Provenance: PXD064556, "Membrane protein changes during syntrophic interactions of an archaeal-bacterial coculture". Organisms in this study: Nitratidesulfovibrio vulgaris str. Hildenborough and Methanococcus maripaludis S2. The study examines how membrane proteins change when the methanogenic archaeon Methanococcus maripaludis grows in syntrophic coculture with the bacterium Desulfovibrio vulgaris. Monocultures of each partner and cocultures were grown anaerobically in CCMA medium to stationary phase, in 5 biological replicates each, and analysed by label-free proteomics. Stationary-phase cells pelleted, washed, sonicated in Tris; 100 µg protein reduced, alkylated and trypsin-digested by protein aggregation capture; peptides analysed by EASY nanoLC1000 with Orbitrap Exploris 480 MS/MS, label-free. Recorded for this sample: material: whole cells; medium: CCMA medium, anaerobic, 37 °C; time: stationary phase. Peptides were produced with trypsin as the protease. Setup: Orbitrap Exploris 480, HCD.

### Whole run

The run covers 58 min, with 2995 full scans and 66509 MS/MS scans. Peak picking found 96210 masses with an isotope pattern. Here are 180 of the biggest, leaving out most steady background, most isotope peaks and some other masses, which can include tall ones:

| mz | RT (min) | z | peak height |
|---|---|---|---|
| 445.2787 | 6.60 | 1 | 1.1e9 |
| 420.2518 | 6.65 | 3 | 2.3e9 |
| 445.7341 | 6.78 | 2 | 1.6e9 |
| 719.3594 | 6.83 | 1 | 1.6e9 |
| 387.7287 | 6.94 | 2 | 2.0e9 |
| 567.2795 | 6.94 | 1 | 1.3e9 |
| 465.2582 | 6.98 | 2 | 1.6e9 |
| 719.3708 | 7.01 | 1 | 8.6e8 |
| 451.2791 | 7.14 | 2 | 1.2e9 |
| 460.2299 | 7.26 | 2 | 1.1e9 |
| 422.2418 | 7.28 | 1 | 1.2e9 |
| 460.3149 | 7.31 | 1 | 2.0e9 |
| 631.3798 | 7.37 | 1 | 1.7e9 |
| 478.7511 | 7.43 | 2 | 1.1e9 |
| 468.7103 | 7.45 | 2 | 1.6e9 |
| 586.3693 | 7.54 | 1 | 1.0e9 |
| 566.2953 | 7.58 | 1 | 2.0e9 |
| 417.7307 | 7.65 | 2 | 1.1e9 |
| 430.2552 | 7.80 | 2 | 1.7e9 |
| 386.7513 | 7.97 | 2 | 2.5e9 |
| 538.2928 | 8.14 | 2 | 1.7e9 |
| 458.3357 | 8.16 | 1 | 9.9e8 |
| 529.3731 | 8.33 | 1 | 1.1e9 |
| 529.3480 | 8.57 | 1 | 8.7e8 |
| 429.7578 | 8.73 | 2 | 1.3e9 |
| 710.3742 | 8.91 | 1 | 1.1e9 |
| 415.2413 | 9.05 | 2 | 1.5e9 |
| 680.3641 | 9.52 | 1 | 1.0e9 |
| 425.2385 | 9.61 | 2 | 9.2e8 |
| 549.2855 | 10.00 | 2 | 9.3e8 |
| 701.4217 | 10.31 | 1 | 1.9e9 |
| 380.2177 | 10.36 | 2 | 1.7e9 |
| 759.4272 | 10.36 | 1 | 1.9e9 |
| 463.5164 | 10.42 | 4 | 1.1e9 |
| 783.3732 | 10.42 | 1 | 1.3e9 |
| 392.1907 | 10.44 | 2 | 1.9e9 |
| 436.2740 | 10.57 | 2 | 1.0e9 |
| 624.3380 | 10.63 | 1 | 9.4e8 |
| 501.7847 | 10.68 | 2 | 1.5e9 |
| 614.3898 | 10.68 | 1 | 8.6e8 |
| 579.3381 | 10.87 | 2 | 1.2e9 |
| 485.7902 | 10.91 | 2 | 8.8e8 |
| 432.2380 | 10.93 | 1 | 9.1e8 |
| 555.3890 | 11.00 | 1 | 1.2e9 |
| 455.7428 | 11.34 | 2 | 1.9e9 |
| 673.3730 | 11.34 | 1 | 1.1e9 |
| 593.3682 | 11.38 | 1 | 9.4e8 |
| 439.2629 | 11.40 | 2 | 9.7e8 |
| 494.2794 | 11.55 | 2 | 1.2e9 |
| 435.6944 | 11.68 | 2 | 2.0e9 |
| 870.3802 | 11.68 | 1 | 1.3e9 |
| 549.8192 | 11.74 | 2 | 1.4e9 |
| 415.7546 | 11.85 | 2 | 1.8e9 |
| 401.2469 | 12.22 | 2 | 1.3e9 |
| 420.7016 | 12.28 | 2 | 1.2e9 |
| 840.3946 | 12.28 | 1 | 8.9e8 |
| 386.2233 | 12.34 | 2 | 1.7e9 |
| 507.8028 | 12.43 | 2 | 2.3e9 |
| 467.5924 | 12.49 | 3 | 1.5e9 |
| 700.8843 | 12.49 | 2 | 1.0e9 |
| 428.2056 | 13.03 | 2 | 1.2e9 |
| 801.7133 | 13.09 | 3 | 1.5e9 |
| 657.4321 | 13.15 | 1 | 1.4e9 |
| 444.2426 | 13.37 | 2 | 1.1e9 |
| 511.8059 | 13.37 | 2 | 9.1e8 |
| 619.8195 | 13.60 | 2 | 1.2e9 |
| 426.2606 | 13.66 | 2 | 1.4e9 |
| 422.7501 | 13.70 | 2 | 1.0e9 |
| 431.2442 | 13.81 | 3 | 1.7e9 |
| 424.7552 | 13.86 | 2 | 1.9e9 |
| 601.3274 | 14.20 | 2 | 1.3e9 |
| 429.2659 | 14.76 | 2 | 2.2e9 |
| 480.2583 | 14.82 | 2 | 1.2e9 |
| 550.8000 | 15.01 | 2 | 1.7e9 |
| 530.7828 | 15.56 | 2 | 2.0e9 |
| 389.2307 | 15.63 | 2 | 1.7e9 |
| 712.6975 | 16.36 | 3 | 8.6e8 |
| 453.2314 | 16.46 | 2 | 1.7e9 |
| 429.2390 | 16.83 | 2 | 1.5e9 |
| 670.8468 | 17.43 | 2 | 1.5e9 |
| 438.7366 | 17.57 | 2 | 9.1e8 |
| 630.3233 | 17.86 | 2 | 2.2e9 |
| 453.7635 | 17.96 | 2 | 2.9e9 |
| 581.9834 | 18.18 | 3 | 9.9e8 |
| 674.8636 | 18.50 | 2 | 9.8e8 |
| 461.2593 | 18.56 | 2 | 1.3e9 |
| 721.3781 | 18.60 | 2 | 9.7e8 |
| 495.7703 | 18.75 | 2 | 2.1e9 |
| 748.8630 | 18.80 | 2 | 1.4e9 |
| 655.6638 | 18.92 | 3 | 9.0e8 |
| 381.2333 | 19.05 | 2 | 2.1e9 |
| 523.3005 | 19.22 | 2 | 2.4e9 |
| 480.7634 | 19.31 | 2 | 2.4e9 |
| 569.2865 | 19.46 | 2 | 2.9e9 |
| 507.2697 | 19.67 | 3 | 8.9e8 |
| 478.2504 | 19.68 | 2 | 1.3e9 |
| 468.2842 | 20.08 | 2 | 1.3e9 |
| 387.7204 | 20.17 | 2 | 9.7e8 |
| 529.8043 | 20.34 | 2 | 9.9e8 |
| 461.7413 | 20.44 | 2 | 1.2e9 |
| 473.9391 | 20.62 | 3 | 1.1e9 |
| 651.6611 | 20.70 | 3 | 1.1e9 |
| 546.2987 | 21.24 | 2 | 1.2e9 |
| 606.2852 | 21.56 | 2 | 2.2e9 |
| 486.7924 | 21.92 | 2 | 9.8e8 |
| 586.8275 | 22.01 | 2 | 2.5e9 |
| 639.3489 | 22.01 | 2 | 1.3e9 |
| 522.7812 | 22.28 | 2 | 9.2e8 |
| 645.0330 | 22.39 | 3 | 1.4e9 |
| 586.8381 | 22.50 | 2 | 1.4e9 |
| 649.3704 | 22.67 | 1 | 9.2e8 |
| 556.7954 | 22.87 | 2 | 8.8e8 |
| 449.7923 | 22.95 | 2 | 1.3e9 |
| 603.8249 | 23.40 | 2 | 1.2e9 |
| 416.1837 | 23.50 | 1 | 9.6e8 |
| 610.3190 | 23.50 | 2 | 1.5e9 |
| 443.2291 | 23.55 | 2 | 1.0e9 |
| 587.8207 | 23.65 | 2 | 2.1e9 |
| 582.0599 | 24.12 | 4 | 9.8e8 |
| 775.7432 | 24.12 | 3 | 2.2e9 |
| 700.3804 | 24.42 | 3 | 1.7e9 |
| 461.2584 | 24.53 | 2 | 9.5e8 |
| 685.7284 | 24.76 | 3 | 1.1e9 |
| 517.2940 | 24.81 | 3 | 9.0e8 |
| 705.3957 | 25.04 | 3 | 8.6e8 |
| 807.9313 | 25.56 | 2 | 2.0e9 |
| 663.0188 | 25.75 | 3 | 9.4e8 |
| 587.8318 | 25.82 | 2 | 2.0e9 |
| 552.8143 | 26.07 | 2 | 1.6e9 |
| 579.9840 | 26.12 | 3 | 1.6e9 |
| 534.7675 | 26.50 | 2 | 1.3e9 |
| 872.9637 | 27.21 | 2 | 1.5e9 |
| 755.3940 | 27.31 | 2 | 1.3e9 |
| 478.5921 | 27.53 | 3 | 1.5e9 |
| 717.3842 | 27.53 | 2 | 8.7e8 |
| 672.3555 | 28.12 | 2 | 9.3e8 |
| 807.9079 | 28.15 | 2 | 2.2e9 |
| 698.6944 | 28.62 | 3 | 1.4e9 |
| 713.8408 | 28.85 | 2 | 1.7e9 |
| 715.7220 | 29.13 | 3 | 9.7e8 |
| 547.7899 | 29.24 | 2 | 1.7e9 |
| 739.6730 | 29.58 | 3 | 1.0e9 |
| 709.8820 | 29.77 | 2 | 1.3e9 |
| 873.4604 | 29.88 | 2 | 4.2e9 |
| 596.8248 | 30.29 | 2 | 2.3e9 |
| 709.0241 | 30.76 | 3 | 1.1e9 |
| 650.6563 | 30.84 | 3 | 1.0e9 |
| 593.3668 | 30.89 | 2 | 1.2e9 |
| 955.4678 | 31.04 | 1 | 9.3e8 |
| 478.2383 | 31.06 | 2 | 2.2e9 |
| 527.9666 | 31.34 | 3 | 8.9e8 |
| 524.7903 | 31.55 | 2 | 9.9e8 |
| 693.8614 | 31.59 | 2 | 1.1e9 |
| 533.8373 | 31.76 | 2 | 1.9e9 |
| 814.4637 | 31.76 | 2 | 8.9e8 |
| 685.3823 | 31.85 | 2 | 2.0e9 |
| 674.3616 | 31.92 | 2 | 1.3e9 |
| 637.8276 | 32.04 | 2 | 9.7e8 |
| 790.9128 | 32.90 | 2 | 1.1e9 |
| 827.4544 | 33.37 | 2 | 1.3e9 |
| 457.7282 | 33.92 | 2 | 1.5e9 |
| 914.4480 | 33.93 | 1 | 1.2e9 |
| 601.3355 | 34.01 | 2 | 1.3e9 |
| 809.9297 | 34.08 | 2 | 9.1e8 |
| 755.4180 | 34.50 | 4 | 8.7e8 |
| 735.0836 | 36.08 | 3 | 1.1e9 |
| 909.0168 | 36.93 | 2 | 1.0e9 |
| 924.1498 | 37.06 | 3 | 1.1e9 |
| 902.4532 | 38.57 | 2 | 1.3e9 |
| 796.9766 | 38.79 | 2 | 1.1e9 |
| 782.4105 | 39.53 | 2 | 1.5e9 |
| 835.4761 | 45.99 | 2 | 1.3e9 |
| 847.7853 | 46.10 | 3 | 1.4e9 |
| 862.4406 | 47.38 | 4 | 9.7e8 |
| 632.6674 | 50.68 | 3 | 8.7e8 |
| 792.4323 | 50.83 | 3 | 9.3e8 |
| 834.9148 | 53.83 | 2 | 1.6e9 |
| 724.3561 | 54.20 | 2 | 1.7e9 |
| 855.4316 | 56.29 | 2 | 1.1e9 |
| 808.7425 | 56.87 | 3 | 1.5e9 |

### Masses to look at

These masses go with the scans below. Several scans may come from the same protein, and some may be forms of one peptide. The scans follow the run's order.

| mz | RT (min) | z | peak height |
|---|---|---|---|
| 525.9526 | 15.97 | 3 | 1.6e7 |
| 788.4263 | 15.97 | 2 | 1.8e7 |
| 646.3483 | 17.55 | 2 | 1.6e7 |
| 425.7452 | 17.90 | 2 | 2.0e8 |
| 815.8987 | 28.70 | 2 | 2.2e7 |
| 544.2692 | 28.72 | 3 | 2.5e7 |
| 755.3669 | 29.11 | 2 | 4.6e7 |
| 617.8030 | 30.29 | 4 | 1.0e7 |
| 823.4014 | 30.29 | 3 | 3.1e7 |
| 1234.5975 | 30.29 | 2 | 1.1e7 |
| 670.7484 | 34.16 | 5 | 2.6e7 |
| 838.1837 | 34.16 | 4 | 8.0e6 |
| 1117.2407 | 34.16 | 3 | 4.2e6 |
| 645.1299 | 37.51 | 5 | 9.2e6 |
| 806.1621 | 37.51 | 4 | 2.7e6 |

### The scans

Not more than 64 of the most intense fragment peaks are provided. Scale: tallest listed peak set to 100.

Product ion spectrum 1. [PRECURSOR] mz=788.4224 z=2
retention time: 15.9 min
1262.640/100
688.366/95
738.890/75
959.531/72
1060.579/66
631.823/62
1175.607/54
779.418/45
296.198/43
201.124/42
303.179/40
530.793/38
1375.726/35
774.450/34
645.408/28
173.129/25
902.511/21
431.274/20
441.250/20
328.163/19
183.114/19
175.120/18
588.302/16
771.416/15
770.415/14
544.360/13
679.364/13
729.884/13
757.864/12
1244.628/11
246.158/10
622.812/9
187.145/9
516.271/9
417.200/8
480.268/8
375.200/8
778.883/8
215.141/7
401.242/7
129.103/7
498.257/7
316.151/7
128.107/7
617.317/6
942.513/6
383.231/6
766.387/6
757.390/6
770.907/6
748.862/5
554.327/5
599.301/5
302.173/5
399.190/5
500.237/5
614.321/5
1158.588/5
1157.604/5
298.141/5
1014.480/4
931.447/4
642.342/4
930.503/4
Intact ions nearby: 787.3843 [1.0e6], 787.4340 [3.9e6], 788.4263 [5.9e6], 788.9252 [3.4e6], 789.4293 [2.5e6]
Peptide call: VTLSDTGQETLKGAR
Certainty: very strong
Source protein: Glucose-1-phosphate cytidylyl-transferase (DVU_0072, Q72FZ1, Nitratidesulfovibrio vulgaris)
Peaks accounted for: 1262.64 (y12); 688.37 (y13++); 738.89 (y14++); 959.53 (y9); 1060.58 (y10); 631.82 (y12++); 1175.61 (y11); 779.42 (prec-H2O++); 296.20 (b3-H2O); 201.12 (b2); 303.18 (y3); 530.79 (y10++); 1375.73 (y13); 774.45 (y7); 645.41 (y6); 173.13 (a2); 902.51 (y8); 431.27 (y4); 183.11 (b2-H2O); 175.12 (y1); 588.30 (y11++); 544.36 (y5); 679.36 (y13-H2O++); 729.88 (y14-H2O++); 1244.63 (y12-H2O); 246.16 (y2); 622.81 (y12-H2O++); 187.15 (int(TL-CO)); 516.27 (b5); 417.20 (int(TLSD)); 480.27 (y9++); 215.14 (int(TL)); 401.24 (b4); 498.26 (b5-H2O); 316.15 (int(LSD)); 617.32 (b6); 942.51 (y9-NH3); 383.23 (b4-H2O); 599.30 (b6-H2O); 302.17 (int(TLS)); 1158.59 (y11-NH3); 1157.60 (y11-H2O); 298.14 (int(LSD-H2O)); 1014.48 (b10-H2O); 931.45 (b9)

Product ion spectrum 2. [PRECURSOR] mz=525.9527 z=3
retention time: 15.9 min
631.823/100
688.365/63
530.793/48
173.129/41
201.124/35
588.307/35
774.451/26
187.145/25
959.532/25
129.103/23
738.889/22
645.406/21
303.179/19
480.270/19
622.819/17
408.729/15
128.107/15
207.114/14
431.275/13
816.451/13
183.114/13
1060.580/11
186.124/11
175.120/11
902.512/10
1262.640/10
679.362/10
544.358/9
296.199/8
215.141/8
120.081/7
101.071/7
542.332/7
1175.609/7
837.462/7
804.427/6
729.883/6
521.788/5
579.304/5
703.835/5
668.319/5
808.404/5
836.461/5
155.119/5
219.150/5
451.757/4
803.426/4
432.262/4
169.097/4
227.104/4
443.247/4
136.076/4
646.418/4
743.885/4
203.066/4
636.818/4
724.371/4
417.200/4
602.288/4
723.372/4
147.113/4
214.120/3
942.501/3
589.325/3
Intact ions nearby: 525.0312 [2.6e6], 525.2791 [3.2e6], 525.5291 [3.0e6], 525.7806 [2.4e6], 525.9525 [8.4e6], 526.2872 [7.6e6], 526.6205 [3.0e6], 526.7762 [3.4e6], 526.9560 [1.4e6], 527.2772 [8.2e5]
Same neutral mass as scan 1, in a different charge state and at about the same time. The peaks in common include that scan's y10, y10++, y11, y11++, y12, y12++, y13++ and y14++.
Peptide call: VTLSDTGQETLKGAR
Certainty: very strong
Source protein: Glucose-1-phosphate cytidylyl-transferase (DVU_0072, Q72FZ1, Nitratidesulfovibrio vulgaris)
Peaks accounted for: 631.82 (y12++); 688.37 (y13++); 530.79 (y10++); 173.13 (a2); 201.12 (b2); 588.31 (y11++); 774.45 (y7); 187.15 (int(TL-CO)); 959.53 (y9); 738.89 (y14++); 645.41 (y6); 303.18 (y3); 480.27 (y9++); 622.82 (y12-H2O++); 431.28 (y4); 183.11 (b2-H2O); 1060.58 (y10); 186.12 (int(KG)); 175.12 (y1); 902.51 (y8); 1262.64 (y12); 679.36 (y13-H2O++); 544.36 (y5); 296.20 (b3-H2O); 215.14 (int(TL)); 101.07 (imm Q); 1175.61 (y11); 729.88 (y14-H2O++); 521.79 (y10-H2O++); 579.30 (y11-H2O++); 451.76 (y8++); 443.25 (y8-NH3++); 203.07 (int(SD)); 417.20 (int(TLSD)); 942.50 (y9-NH3)

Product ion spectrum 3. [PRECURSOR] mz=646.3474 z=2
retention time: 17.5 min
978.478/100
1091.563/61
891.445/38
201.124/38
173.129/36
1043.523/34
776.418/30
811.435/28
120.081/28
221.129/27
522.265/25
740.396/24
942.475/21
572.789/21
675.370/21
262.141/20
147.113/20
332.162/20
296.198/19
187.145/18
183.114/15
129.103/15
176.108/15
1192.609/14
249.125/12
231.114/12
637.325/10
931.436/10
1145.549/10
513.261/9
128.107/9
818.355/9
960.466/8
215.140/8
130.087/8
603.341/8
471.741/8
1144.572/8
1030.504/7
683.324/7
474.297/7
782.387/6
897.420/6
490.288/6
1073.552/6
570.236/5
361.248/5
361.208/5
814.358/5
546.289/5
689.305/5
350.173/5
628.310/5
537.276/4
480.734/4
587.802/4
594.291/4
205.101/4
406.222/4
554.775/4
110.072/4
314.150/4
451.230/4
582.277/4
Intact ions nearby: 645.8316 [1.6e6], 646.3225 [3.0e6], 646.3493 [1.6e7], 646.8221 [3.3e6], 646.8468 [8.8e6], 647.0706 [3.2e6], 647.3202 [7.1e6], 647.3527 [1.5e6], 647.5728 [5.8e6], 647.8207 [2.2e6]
Relative to scan 1, the neutral mass is about 284.15 Da lighter. Recurring here: that scan's b2 and b9. Moved by the same mass: scan 1's y7 to 490.29 (y4 here), y9 to 675.37 (y6 here), y10 to 776.42 (y7 here), y11 to 891.45 (y8 here), y12 to 978.48 (y9 here).
Peptide call: VTLSDTGQETLK
Certainty: very strong
Source protein: Glucose-1-phosphate cytidylyl-transferase (DVU_0072, Q72FZ1, Nitratidesulfovibrio vulgaris)
Peaks accounted for: 978.48 (y9); 1091.56 (y10); 891.45 (y8); 201.12 (b2); 173.13 (a2); 776.42 (y7); 675.37 (y6); 147.11 (y1); 296.20 (b3-H2O); 187.15 (int(TL-CO)); 183.11 (b2-H2O); 129.10 (y1-H2O); 1192.61 (y11); 931.44 (b9); 960.47 (y9-H2O); 215.14 (int(TL)); 130.09 (y1-NH3); 490.29 (y4); 1073.55 (y10-H2O); 361.25 (y3); 546.29 (y10++); 537.28 (y10-H2O++); 480.73 (y9-H2O++); 587.80 (y11-H2O++)
Likely interfering peptide: FTTMAHEIVDK, charge 2, m/z 646.32; its peaks: 249.13 (b2); 262.14 (y2); 350.17 (b3); 361.21 (y3); 474.30 (y4); 603.34 (y5); 689.31 (b6); 740.40 (y6); 811.44 (y7); 818.36 (b7); 942.48 (y8); 1030.50 (b9); 1043.52 (y9); 1144.57 (y10)

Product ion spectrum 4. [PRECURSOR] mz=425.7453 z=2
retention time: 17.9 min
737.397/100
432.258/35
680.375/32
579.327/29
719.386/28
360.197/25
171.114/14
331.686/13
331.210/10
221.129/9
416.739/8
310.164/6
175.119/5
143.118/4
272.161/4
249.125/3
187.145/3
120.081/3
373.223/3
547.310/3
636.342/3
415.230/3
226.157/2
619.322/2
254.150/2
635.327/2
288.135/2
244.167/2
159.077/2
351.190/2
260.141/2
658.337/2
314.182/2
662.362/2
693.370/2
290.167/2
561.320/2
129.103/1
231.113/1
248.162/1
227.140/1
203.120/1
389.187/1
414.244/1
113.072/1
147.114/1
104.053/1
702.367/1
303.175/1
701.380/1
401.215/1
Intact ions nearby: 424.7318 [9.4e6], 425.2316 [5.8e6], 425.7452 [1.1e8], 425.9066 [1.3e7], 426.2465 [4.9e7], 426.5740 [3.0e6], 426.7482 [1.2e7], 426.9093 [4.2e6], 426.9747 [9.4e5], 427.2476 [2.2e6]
Peptide call: IGTFTGVR
Certainty: very strong
Source protein: Glucose-1-phosphate cytidylyl-transferase (DVU_0072, Q72FZ1, Nitratidesulfovibrio vulgaris)
Peaks accounted for: 737.40 (y7); 432.26 (y4); 680.38 (y6); 579.33 (y5); 719.39 (y7-H2O); 360.20 (y7-H2O++); 171.11 (b2); 331.69 (y6-H2O++); 331.21 (y3); 221.13 (int(TF-CO)); 416.74 (prec-H2O++); 175.12 (y1); 143.12 (a2); 272.16 (b3); 249.13 (int(TF)); 120.08 (imm F); 415.23 (y4-NH3); 254.15 (b3-H2O); 244.17 (a3); 159.08 (int(GT)); 314.18 (y3-NH3); 662.36 (y6-H2O); 290.17 (y5++); 561.32 (y5-H2O); 231.11 (int(TF-H2O)); 414.24 (y4-H2O)

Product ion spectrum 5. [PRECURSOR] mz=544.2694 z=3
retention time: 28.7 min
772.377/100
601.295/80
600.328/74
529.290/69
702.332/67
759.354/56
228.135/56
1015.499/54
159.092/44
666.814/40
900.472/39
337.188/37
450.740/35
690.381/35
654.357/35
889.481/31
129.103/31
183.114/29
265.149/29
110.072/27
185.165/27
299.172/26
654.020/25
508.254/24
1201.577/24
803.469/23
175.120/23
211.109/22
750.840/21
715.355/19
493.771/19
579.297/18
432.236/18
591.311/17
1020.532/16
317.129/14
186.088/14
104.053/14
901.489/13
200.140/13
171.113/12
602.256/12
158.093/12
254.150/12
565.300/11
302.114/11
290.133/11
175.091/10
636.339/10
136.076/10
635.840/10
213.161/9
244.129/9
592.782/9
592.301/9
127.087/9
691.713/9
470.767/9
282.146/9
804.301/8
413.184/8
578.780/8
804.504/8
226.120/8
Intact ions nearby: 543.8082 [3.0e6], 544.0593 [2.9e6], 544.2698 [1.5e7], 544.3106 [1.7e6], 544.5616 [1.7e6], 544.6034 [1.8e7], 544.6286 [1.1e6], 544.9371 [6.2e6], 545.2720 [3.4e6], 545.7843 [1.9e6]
Peptide call: LNAMWDKGDAPWAR
Certainty: very strong
Source protein: Glucose-1-phosphate cytidylyl-transferase (DVU_0072, Q72FZ1, Nitratidesulfovibrio vulgaris)
Peaks accounted for: 772.38 (y7); 601.30 (y10++); 600.33 (y5); 529.29 (y4); 702.33 (y12++); 759.35 (y13++); 228.14 (b2); 1015.50 (y9); 159.09 (imm W); 666.81 (y11++); 900.47 (y8); 450.74 (y8++); 265.15 (y4++); 299.17 (b3); 508.25 (y9++); 1201.58 (y10); 175.12 (y1); 211.11 (b2-NH3); 750.84 (y13-NH3++); 715.36 (y6); 432.24 (y3); 317.13 (int(NAM)); 186.09 (int(NA)); 104.05 (imm M); 200.14 (a2); 158.09 (y1-NH3); 302.11 (int(WD)); 244.13 (int(DK)); 592.78 (y10-NH3++); 282.15 (b3-NH3); 413.18 (b4-NH3)

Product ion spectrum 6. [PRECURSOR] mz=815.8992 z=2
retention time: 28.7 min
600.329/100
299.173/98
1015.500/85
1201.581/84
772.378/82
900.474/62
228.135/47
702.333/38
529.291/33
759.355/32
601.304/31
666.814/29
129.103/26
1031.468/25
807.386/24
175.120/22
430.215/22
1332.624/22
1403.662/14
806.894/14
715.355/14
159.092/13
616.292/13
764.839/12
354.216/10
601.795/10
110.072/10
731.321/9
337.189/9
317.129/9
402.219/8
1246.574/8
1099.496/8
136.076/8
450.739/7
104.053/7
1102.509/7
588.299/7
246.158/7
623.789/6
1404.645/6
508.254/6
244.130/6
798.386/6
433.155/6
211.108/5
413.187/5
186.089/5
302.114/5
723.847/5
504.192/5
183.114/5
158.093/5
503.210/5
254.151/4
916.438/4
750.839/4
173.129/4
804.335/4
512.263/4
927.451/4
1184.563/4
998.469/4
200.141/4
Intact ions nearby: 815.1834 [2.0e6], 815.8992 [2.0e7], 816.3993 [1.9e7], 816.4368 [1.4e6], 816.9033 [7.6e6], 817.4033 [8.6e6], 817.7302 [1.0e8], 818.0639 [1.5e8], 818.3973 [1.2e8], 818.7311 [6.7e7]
Same neutral mass as scan 5, in a different charge state and at about the same time. The peaks in common include scan 5's y8, y8++, y9, y9++, y10, y11++, y12++ and y13++.
Peptide call: LNAMWDKGDAPWAR
Certainty: very strong
Source protein: Glucose-1-phosphate cytidylyl-transferase (DVU_0072, Q72FZ1, Nitratidesulfovibrio vulgaris)
Peaks accounted for: 600.33 (y5); 299.17 (b3); 1015.50 (y9); 1201.58 (y10); 772.38 (y7); 900.47 (y8); 228.14 (b2); 702.33 (y12++); 529.29 (y4); 759.36 (y13++); 666.81 (y11++); 1031.47 (b9); 807.39 (prec-NH3++); 175.12 (y1); 430.22 (b4); 1332.62 (y11); 1403.66 (y12); 806.89 (prec-H2O++); 715.36 (y6); 159.09 (imm W); 616.29 (b5); 731.32 (b6); 317.13 (int(NAM)); 402.22 (a4); 450.74 (y8++); 104.05 (imm M); 1102.51 (b10); 588.30 (a5); 246.16 (y2); 508.25 (y9++); 244.13 (int(DK)); 433.16 (int(MWD)); 211.11 (b2-NH3); 413.19 (b4-NH3); 186.09 (int(NA)); 302.11 (int(WD)); 504.19 (int(AMWD)); 158.09 (y1-NH3); 503.21 (int(NAMW)); 916.44 (b8); 750.84 (y13-NH3++); 512.26 (y4-NH3); 1184.56 (y10-NH3); 998.47 (y9-NH3); 200.14 (a2)

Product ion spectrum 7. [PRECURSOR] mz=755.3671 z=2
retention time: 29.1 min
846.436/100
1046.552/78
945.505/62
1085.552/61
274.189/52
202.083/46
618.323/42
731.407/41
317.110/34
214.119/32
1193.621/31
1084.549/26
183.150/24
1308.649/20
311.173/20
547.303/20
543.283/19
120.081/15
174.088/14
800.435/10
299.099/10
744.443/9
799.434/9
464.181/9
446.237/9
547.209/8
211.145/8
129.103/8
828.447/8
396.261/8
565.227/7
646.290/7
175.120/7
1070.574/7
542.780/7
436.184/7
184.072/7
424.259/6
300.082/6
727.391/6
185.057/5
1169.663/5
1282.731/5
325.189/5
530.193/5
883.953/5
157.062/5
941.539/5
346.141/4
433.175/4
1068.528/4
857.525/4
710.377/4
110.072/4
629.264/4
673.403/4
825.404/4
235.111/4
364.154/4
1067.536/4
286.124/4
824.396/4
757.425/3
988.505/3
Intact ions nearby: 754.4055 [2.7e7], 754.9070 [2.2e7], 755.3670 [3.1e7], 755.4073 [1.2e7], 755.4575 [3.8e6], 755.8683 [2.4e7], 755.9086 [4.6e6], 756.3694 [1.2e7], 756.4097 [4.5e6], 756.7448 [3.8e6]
Peptide call: NSDFTVDLATGDVR
Certainty: very strong
Source protein: Glucose-1-phosphate cytidylyl-transferase (DVU_0072, Q72FZ1, Nitratidesulfovibrio vulgaris)
Peaks accounted for: 846.44 (y8); 1046.55 (y10); 945.51 (y9); 274.19 (y2); 202.08 (b2); 618.32 (y6); 731.41 (y7); 317.11 (b3); 1193.62 (y11); 1308.65 (y12); 120.08 (imm F); 174.09 (a2); 299.10 (b3-H2O); 464.18 (b4); 446.24 (y4); 565.23 (b5); 646.29 (b6-H2O); 175.12 (y1); 436.18 (a4); 184.07 (b2-H2O); 300.08 (b3-NH3); 185.06 (b2-NH3); 346.14 (int(DFT-H2O)); 364.15 (int(DFT))
Likely interfering peptide: VNPIPGMPVNIDNK, charge 2, m/z 754.41; its peaks: 214.12 (b2); 311.17 (b3); 424.26 (b4); 799.43 (y7); 1084.55 (y10)

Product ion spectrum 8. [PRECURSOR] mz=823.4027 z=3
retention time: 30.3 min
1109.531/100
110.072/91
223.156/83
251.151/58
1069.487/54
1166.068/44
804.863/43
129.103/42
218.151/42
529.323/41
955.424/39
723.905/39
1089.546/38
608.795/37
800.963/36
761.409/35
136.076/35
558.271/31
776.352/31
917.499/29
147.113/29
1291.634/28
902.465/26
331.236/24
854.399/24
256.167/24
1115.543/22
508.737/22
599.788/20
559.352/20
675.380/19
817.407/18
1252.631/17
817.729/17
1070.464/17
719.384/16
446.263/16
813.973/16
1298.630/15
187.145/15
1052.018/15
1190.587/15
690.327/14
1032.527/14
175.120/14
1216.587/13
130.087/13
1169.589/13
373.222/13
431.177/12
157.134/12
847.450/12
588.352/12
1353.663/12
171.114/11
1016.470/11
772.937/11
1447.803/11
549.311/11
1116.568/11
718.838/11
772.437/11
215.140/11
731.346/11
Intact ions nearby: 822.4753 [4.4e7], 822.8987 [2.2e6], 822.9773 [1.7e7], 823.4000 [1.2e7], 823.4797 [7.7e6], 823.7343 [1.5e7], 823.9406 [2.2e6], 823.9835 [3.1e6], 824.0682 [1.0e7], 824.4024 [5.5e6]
Peptide call: HIDTDRFMVTYGDGVSDIDIAK
Certainty: very strong
Source protein: Glucose-1-phosphate cytidylyl-transferase (DVU_0072, Q72FZ1, Nitratidesulfovibrio vulgaris)
Peaks accounted for: 1109.53 (y20++); 110.07 (imm H); 223.16 (a2); 251.15 (b2); 1069.49 (b19++); 1166.07 (y21++); 804.86 (b14++); 129.10 (y1-H2O); 218.15 (y2); 955.42 (b17++); 1089.55 (y11); 608.80 (b10++); 761.41 (y7); 136.08 (imm Y); 558.27 (b9++); 776.35 (b13++); 917.50 (y9); 147.11 (y1); 331.24 (y3); 854.40 (b15++); 1115.54 (b9); 508.74 (b8++); 599.79 (b10-H2O++); 559.35 (y5); 817.73 (prec-NH3+++); 446.26 (y4); 1052.02 (y19++); 690.33 (b11++); 1032.53 (y10); 1216.59 (b10); 130.09 (y1-NH3); 431.18 (int(SDID)); 1353.66 (y13); 1016.47 (b8); 718.84 (b12++)

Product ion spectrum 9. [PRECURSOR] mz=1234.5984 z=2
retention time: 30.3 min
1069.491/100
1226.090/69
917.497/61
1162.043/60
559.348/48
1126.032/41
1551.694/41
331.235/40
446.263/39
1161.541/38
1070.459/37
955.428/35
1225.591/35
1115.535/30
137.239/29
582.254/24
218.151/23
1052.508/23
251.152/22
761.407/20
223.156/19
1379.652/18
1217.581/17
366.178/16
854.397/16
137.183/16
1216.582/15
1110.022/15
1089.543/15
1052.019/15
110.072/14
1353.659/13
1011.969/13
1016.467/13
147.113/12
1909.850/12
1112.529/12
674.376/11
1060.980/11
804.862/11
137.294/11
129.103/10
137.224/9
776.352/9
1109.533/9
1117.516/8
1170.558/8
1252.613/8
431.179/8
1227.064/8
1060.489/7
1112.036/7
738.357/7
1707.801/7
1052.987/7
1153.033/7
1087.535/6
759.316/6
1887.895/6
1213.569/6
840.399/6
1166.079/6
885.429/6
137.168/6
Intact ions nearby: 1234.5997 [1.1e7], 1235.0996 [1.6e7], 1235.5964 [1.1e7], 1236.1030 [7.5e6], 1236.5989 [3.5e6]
The same neutral mass as scan 8, in a different charge state and at about the same time. Shared peaks include scan 8's y4, y5, y7, y9, y11, y13, y19++ and y20++.
Peptide call: HIDTDRFMVTYGDGVSDIDIAK
Certainty: very strong
Source protein: Glucose-1-phosphate cytidylyl-transferase (DVU_0072, Q72FZ1, Nitratidesulfovibrio vulgaris)
Peaks accounted for: 1069.49 (b19++); 1226.09 (prec-NH3++); 917.50 (y9); 1162.04 (b21++ isotope); 559.35 (y5); 1126.03 (b20++); 1551.69 (b13); 331.24 (y3); 446.26 (y4); 1161.54 (b21++); 955.43 (b17++); 1225.59 (prec-H2O++); 1115.54 (b9); 582.25 (b5); 218.15 (y2); 251.15 (b2); 761.41 (y7); 223.16 (a2); 1379.65 (b11); 1217.58 (b10 isotope); 366.18 (b3); 854.40 (b15++); 1216.58 (b10); 1089.54 (y11); 1052.02 (y19++); 110.07 (imm H); 1353.66 (y13); 1011.97 (b18++); 1016.47 (b8); 147.11 (y1); 1909.85 (b17); 674.38 (y6); 1060.98 (b19-NH3++); 804.86 (b14++); 129.10 (y1-H2O); 776.35 (b13++); 1109.53 (y20++); 1117.52 (b20-NH3++); 1252.61 (y12); 431.18 (int(SDID)); 738.36 (b6); 1707.80 (b15); 1153.03 (b21-NH3++); 1087.54 (a9); 885.43 (b7)

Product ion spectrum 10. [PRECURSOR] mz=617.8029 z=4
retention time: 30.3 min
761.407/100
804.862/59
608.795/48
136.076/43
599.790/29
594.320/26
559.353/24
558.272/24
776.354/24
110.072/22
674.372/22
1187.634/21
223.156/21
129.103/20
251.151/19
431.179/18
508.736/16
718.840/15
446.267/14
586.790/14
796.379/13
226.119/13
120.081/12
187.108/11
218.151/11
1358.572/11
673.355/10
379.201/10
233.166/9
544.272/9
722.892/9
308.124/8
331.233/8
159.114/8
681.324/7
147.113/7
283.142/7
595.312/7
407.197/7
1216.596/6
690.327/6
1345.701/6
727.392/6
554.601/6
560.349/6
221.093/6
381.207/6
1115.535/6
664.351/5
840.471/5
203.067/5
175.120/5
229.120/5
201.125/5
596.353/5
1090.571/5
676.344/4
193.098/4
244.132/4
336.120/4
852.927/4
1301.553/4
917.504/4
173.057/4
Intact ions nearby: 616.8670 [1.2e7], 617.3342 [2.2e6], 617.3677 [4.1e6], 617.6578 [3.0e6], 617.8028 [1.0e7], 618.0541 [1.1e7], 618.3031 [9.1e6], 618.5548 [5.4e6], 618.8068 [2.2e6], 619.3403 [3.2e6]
Same neutral mass as scan 9, in a different charge state and at about the same time. Recurring here: that scan's y1, y2, y3, y4, y5, y6, y7 and y9.
Peptide call: HIDTDRFMVTYGDGVSDIDIAK
Certainty: very strong
Source protein: Glucose-1-phosphate cytidylyl-transferase (DVU_0072, Q72FZ1, Nitratidesulfovibrio vulgaris)
Peaks accounted for: 761.41 (y7); 804.86 (b14++); 608.80 (b10++); 136.08 (imm Y); 599.79 (b10-H2O++); 559.35 (y5); 558.27 (b9++); 776.35 (b13++); 110.07 (imm H); 674.37 (y6); 223.16 (a2); 129.10 (y1-H2O); 251.15 (b2); 431.18 (int(SDID)); 508.74 (b8++); 718.84 (b12++); 446.27 (y4); 120.08 (imm F); 218.15 (y2); 331.23 (y3); 681.32 (b11-H2O++); 147.11 (y1); 1216.60 (b10); 690.33 (b11++); 221.09 (int(YG)); 381.21 (y7++); 1115.54 (b9); 203.07 (int(SD)); 229.12 (int(ID)); 201.13 (y2-NH3); 193.10 (int(YG-CO)); 336.12 (int(YGD)); 917.50 (y9); 173.06 (int(GD))
Likely interfering peptide: VSGYVGTPSYLMHLAQK, charge 3, m/z 617.66; its peaks: 187.11 (b2); 244.13 (b3); 407.20 (b4); 596.35 (y5); 727.39 (y6); 1090.57 (y9); 1187.63 (y10); 1345.70 (y12)

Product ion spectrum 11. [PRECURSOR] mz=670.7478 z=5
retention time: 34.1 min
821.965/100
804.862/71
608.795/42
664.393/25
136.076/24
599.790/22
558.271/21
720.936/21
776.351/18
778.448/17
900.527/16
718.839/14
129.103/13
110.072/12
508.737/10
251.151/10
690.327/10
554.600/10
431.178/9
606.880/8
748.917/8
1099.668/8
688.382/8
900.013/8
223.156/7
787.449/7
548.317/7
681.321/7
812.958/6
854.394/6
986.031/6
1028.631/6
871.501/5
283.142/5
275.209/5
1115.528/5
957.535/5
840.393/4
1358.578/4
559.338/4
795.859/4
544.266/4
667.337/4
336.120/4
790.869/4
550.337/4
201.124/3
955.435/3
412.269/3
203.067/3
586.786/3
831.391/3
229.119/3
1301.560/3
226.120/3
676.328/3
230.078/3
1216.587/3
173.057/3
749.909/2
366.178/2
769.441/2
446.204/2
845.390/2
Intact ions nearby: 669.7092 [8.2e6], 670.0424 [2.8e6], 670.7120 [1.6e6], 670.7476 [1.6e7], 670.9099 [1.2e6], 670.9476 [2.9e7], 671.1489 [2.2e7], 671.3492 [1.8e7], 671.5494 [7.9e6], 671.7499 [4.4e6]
Against scan 8, this peptide measures about 881.52 Da heavier. Shared peaks include that scan's b10, b10++, b11++, b12++, b13++, b14++, b15++ and b17++. Shifted by that mass: scan 8's y1 to 1028.63 (y8 here), y2 to 1099.67 (y9 here).
Peptide call: HIDTDRFMVTYGDGVSDIDIAKLVEFHKK
Certainty: very strong
Source protein: Glucose-1-phosphate cytidylyl-transferase (DVU_0072, Q72FZ1, Nitratidesulfovibrio vulgaris)
Peaks accounted for: 821.97 (y14++); 804.86 (b14++); 608.80 (b10++); 664.39 (y11++); 136.08 (imm Y); 599.79 (b10-H2O++); 558.27 (b9++); 720.94 (y12++); 776.35 (b13++); 778.45 (y13++); 900.53 (y7); 718.84 (b12++); 129.10 (y1-H2O); 110.07 (imm H); 508.74 (b8++); 251.15 (b2); 690.33 (b11++); 431.18 (int(SDID)); 606.88 (y10++); 1099.67 (y9); 688.38 (y5); 900.01 (y16++); 223.16 (a2); 787.45 (y6); 548.32 (y14+++); 681.32 (b11-H2O++); 812.96 (y14-H2O++); 854.39 (b15++); 986.03 (y18++); 1028.63 (y8); 871.50 (y15++); 275.21 (y2); 1115.53 (b9); 559.34 (y4); 795.86 (b14-H2O++); 667.34 (prec-NH3^5); 336.12 (int(YGD)); 550.34 (y9++); 201.12 (int(VT)); 955.44 (b17++); 412.27 (y3); 203.07 (int(SD)); 229.12 (int(ID)); 230.08 (int(GDG)); 1216.59 (b10); 173.06 (int(GD)); 366.18 (b3); 769.44 (y6-H2O); 845.39 (b15-H2O++)

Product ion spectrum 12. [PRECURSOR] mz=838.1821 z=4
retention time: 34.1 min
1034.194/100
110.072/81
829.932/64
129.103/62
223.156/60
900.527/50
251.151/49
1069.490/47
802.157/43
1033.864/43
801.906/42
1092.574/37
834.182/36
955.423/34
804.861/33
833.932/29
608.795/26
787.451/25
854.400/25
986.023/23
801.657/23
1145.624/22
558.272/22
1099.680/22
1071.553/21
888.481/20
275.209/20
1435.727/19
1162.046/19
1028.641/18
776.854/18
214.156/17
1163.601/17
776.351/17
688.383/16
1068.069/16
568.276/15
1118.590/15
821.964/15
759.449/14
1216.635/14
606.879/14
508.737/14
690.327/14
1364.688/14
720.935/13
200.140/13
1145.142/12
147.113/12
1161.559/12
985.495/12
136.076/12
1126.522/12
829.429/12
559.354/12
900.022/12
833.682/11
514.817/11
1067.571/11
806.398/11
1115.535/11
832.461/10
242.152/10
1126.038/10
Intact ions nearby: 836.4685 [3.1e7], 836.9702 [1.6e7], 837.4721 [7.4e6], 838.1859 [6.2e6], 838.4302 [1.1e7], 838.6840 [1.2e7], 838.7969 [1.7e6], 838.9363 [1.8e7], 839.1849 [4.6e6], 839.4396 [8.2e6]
Same neutral mass as scan 11, at another charge and at about the same time. The peaks in common include that scan's y7, y8, y9, y10++, y12++, y14++, y16++ and y18++.
Peptide call: HIDTDRFMVTYGDGVSDIDIAKLVEFHKK
Certainty: very strong
Source protein: Glucose-1-phosphate cytidylyl-transferase (DVU_0072, Q72FZ1, Nitratidesulfovibrio vulgaris)
Peaks accounted for: 1034.19 (y27+++ isotope); 110.07 (imm H); 129.10 (y1-H2O); 223.16 (a2); 900.53 (y7); 251.15 (b2); 1069.49 (b19++); 1033.86 (y27+++); 834.18 (prec-NH3++++ isotope); 955.42 (b17++); 804.86 (b14++); 833.93 (prec-NH3++++); 608.80 (b10++); 787.45 (y6); 854.40 (b15++); 986.02 (y18++); 558.27 (b9++); 1099.68 (y9); 1071.55 (y28+++); 275.21 (y2); 1028.64 (y8); 776.85 (b13++ isotope); 776.35 (b13++); 688.38 (y5); 1068.07 (y19++ isotope); 821.96 (y14++); 606.88 (y10++); 508.74 (b8++); 690.33 (b11++); 720.94 (y12++); 200.14 (int(AK)); 147.11 (y1); 1161.56 (b21++); 136.08 (imm Y); 900.02 (y16++); 833.68 (prec-H2O++++); 514.82 (y8++); 1067.57 (y19++); 1115.54 (b9); 1126.04 (b20++)
Likely interfering peptide: QIASNAGFEGSIVVER, charge 2, m/z 838.94; its peaks: 242.15 (b2); 888.48 (y8); 1092.57 (y10); 1364.69 (y13); 1435.73 (y14)

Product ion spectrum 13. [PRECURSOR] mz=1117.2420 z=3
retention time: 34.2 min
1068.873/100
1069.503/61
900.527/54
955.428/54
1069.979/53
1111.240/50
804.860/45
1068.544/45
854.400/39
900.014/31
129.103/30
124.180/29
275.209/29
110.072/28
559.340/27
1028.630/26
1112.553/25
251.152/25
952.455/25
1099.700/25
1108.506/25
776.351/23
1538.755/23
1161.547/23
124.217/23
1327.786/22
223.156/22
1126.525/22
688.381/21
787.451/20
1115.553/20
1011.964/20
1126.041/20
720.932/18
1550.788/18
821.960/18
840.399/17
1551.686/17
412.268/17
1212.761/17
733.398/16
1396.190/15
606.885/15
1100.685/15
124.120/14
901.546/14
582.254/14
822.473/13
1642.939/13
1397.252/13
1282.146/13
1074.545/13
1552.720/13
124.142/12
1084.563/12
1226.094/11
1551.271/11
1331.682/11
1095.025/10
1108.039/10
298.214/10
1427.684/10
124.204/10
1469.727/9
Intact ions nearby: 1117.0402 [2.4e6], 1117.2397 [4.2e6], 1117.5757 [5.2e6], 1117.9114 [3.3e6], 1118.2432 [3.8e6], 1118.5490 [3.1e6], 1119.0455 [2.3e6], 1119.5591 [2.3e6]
Same neutral mass as scan 11, at another charge and at about the same time. The peaks in common include scan 11's y5, y6, y7, y8, y10++, y12++, y14++ and y16++.
Peptide call: HIDTDRFMVTYGDGVSDIDIAKLVEFHKK
Certainty: very strong
Source protein: Glucose-1-phosphate cytidylyl-transferase (DVU_0072, Q72FZ1, Nitratidesulfovibrio vulgaris)
Peaks accounted for: 1069.50 (b19++); 900.53 (y7); 955.43 (b17++); 1111.24 (prec-H2O+++); 804.86 (b14++); 854.40 (b15++); 900.01 (y16++); 129.10 (y1-H2O); 275.21 (y2); 110.07 (imm H); 559.34 (y4); 1028.63 (y8); 251.15 (b2); 776.35 (b13++); 1161.55 (b21++); 1327.79 (y11); 223.16 (a2); 688.38 (y5); 787.45 (y6); 1115.55 (b9); 1011.96 (b18++); 1126.04 (b20++); 720.93 (y12++); 821.96 (y14++); 1551.69 (b13); 412.27 (y3); 1212.76 (y10); 1396.19 (b25++); 606.89 (y10++); 582.25 (b5); 1642.94 (y14); 1282.15 (b23++); 1331.68 (b24++); 1469.73 (b26++)

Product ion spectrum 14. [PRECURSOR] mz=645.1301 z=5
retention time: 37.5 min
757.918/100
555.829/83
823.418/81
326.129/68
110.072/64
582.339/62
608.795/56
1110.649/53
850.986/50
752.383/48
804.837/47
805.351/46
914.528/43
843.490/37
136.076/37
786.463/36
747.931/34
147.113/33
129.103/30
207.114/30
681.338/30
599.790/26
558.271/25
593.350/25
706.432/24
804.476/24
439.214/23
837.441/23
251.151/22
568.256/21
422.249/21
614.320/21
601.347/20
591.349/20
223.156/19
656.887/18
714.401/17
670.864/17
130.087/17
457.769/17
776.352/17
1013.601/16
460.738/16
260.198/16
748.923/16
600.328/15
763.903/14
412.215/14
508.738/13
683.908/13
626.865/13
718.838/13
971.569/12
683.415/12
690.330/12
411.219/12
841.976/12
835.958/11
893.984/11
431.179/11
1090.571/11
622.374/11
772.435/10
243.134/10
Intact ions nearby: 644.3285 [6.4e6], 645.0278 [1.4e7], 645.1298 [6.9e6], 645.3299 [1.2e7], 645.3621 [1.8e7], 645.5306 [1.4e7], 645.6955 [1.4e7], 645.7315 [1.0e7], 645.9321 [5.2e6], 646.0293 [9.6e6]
Relative to scan 12, the neutral mass is about 128.09 Da lighter. The peaks in common include that scan's b2, b8++, b9++, b10++, b11++, b13++ and y1. Shifted by that mass, divided by the ion's charge: that scan's y7 to 772.44 (y6 here), y12++ to 656.89 (y11++ here), y14++ to 757.92 (y13++ here).
Peptide call: HIDTDRFMVTYGDGVSDIDIAKLVEFHK
Certainty: strong
Source protein: Glucose-1-phosphate cytidylyl-transferase (DVU_0072, Q72FZ1, Nitratidesulfovibrio vulgaris)
Peaks accounted for: 757.92 (y13++); 110.07 (imm H); 608.80 (b10++); 136.08 (imm Y); 147.11 (y1); 129.10 (y1-H2O); 599.79 (b10-H2O++); 558.27 (b9++); 251.15 (b2); 223.16 (a2); 656.89 (y11++); 714.40 (y12++); 130.09 (y1-NH3); 776.35 (b13++); 508.74 (b8++); 718.84 (b12++); 971.57 (y8); 690.33 (b11++); 835.96 (y15++); 431.18 (int(SDID)); 772.44 (y6)
Likely interfering peptide: MGHIELAAPVAHIWFLK, charge 3, m/z 645.03; its peaks: 260.20 (y2); 326.13 (b3); 439.21 (b4); 568.26 (b5); 593.35 (y4); 681.34 (b6); 706.43 (y5); 752.38 (b7); 823.42 (b8); 843.49 (y6); 914.53 (y7); 1013.60 (y8); 1090.57 (b11); 1110.65 (y9)

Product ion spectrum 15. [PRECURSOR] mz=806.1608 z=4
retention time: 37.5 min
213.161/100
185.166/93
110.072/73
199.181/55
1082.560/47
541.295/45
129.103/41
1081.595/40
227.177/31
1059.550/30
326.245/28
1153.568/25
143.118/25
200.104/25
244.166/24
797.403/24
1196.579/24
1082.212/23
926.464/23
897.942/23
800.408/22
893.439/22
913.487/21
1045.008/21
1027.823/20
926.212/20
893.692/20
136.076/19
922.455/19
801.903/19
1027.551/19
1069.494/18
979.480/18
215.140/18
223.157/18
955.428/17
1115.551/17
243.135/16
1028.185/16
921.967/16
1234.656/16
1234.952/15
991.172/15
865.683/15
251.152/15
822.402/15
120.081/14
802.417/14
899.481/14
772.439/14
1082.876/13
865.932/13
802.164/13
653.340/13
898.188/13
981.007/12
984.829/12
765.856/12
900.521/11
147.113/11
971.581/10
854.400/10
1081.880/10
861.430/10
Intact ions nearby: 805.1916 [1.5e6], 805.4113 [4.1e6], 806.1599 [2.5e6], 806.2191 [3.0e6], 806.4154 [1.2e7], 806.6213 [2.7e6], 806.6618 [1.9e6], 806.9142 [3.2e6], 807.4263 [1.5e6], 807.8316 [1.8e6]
The same neutral mass as scan 14, at another charge and at about the same time. Recurring here: that scan's b2, y1, y6 and y8.
Peptide call: HIDTDRFMVTYGDGVSDIDIAKLVEFHK
Certainty: strong
Source protein: Glucose-1-phosphate cytidylyl-transferase (DVU_0072, Q72FZ1, Nitratidesulfovibrio vulgaris)
Peaks accounted for: 110.07 (imm H); 129.10 (y1-H2O); 913.49 (y17-NH3++); 136.08 (imm Y); 801.90 (prec-NH3++++); 1069.49 (b19++); 223.16 (a2); 955.43 (b17++); 1115.55 (b9); 921.97 (y17++); 991.17 (y26+++); 251.15 (b2); 120.08 (imm F); 772.44 (y6); 900.52 (y7); 147.11 (y1); 971.58 (y8); 854.40 (b15++)

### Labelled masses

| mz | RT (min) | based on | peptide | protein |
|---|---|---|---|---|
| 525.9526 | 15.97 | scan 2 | VTLSDTGQETLKGAR | Glucose-1-phosphate cytidylyl-transferase (Q72FZ1) |
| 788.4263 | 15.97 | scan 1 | VTLSDTGQETLKGAR | Glucose-1-phosphate cytidylyl-transferase (Q72FZ1) |
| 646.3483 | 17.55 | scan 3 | VTLSDTGQETLK | Glucose-1-phosphate cytidylyl-transferase (Q72FZ1) |
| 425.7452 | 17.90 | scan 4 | IGTFTGVR | Glucose-1-phosphate cytidylyl-transferase (Q72FZ1) |
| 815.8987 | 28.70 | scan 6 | LNAMWDKGDAPWAR | Glucose-1-phosphate cytidylyl-transferase (Q72FZ1) |
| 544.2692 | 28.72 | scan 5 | LNAMWDKGDAPWAR | Glucose-1-phosphate cytidylyl-transferase (Q72FZ1) |
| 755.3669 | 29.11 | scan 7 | NSDFTVDLATGDVR | Glucose-1-phosphate cytidylyl-transferase (Q72FZ1) |
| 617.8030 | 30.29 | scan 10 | HIDTDRFMVTYGDGVSDIDIAK | Glucose-1-phosphate cytidylyl-transferase (Q72FZ1) |
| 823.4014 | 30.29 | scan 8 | HIDTDRFMVTYGDGVSDIDIAK | Glucose-1-phosphate cytidylyl-transferase (Q72FZ1) |
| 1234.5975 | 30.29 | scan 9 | HIDTDRFMVTYGDGVSDIDIAK | Glucose-1-phosphate cytidylyl-transferase (Q72FZ1) |
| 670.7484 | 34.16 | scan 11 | HIDTDRFMVTYGDGVSDIDIAKLVEFHKK | Glucose-1-phosphate cytidylyl-transferase (Q72FZ1) |
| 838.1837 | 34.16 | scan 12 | HIDTDRFMVTYGDGVSDIDIAKLVEFHKK | Glucose-1-phosphate cytidylyl-transferase (Q72FZ1) |
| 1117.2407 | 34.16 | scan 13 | HIDTDRFMVTYGDGVSDIDIAKLVEFHKK | Glucose-1-phosphate cytidylyl-transferase (Q72FZ1) |
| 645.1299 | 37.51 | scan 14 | HIDTDRFMVTYGDGVSDIDIAKLVEFHK | Glucose-1-phosphate cytidylyl-transferase (Q72FZ1) |
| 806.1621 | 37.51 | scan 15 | HIDTDRFMVTYGDGVSDIDIAKLVEFHK | Glucose-1-phosphate cytidylyl-transferase (Q72FZ1) |

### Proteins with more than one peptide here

- Scans 1, 2, 3, 4, 5, 6, 7, 8, 9, 10, 11, 12, 13, 14 and 15: 8 peptides of Glucose-1-phosphate cytidylyl-transferase (DVU_0072, Q72FZ1, Nitratidesulfovibrio vulgaris). These scans cover residues 71-84, 96-110, 117-145, 149-156 and 243-256 of its 259 residues.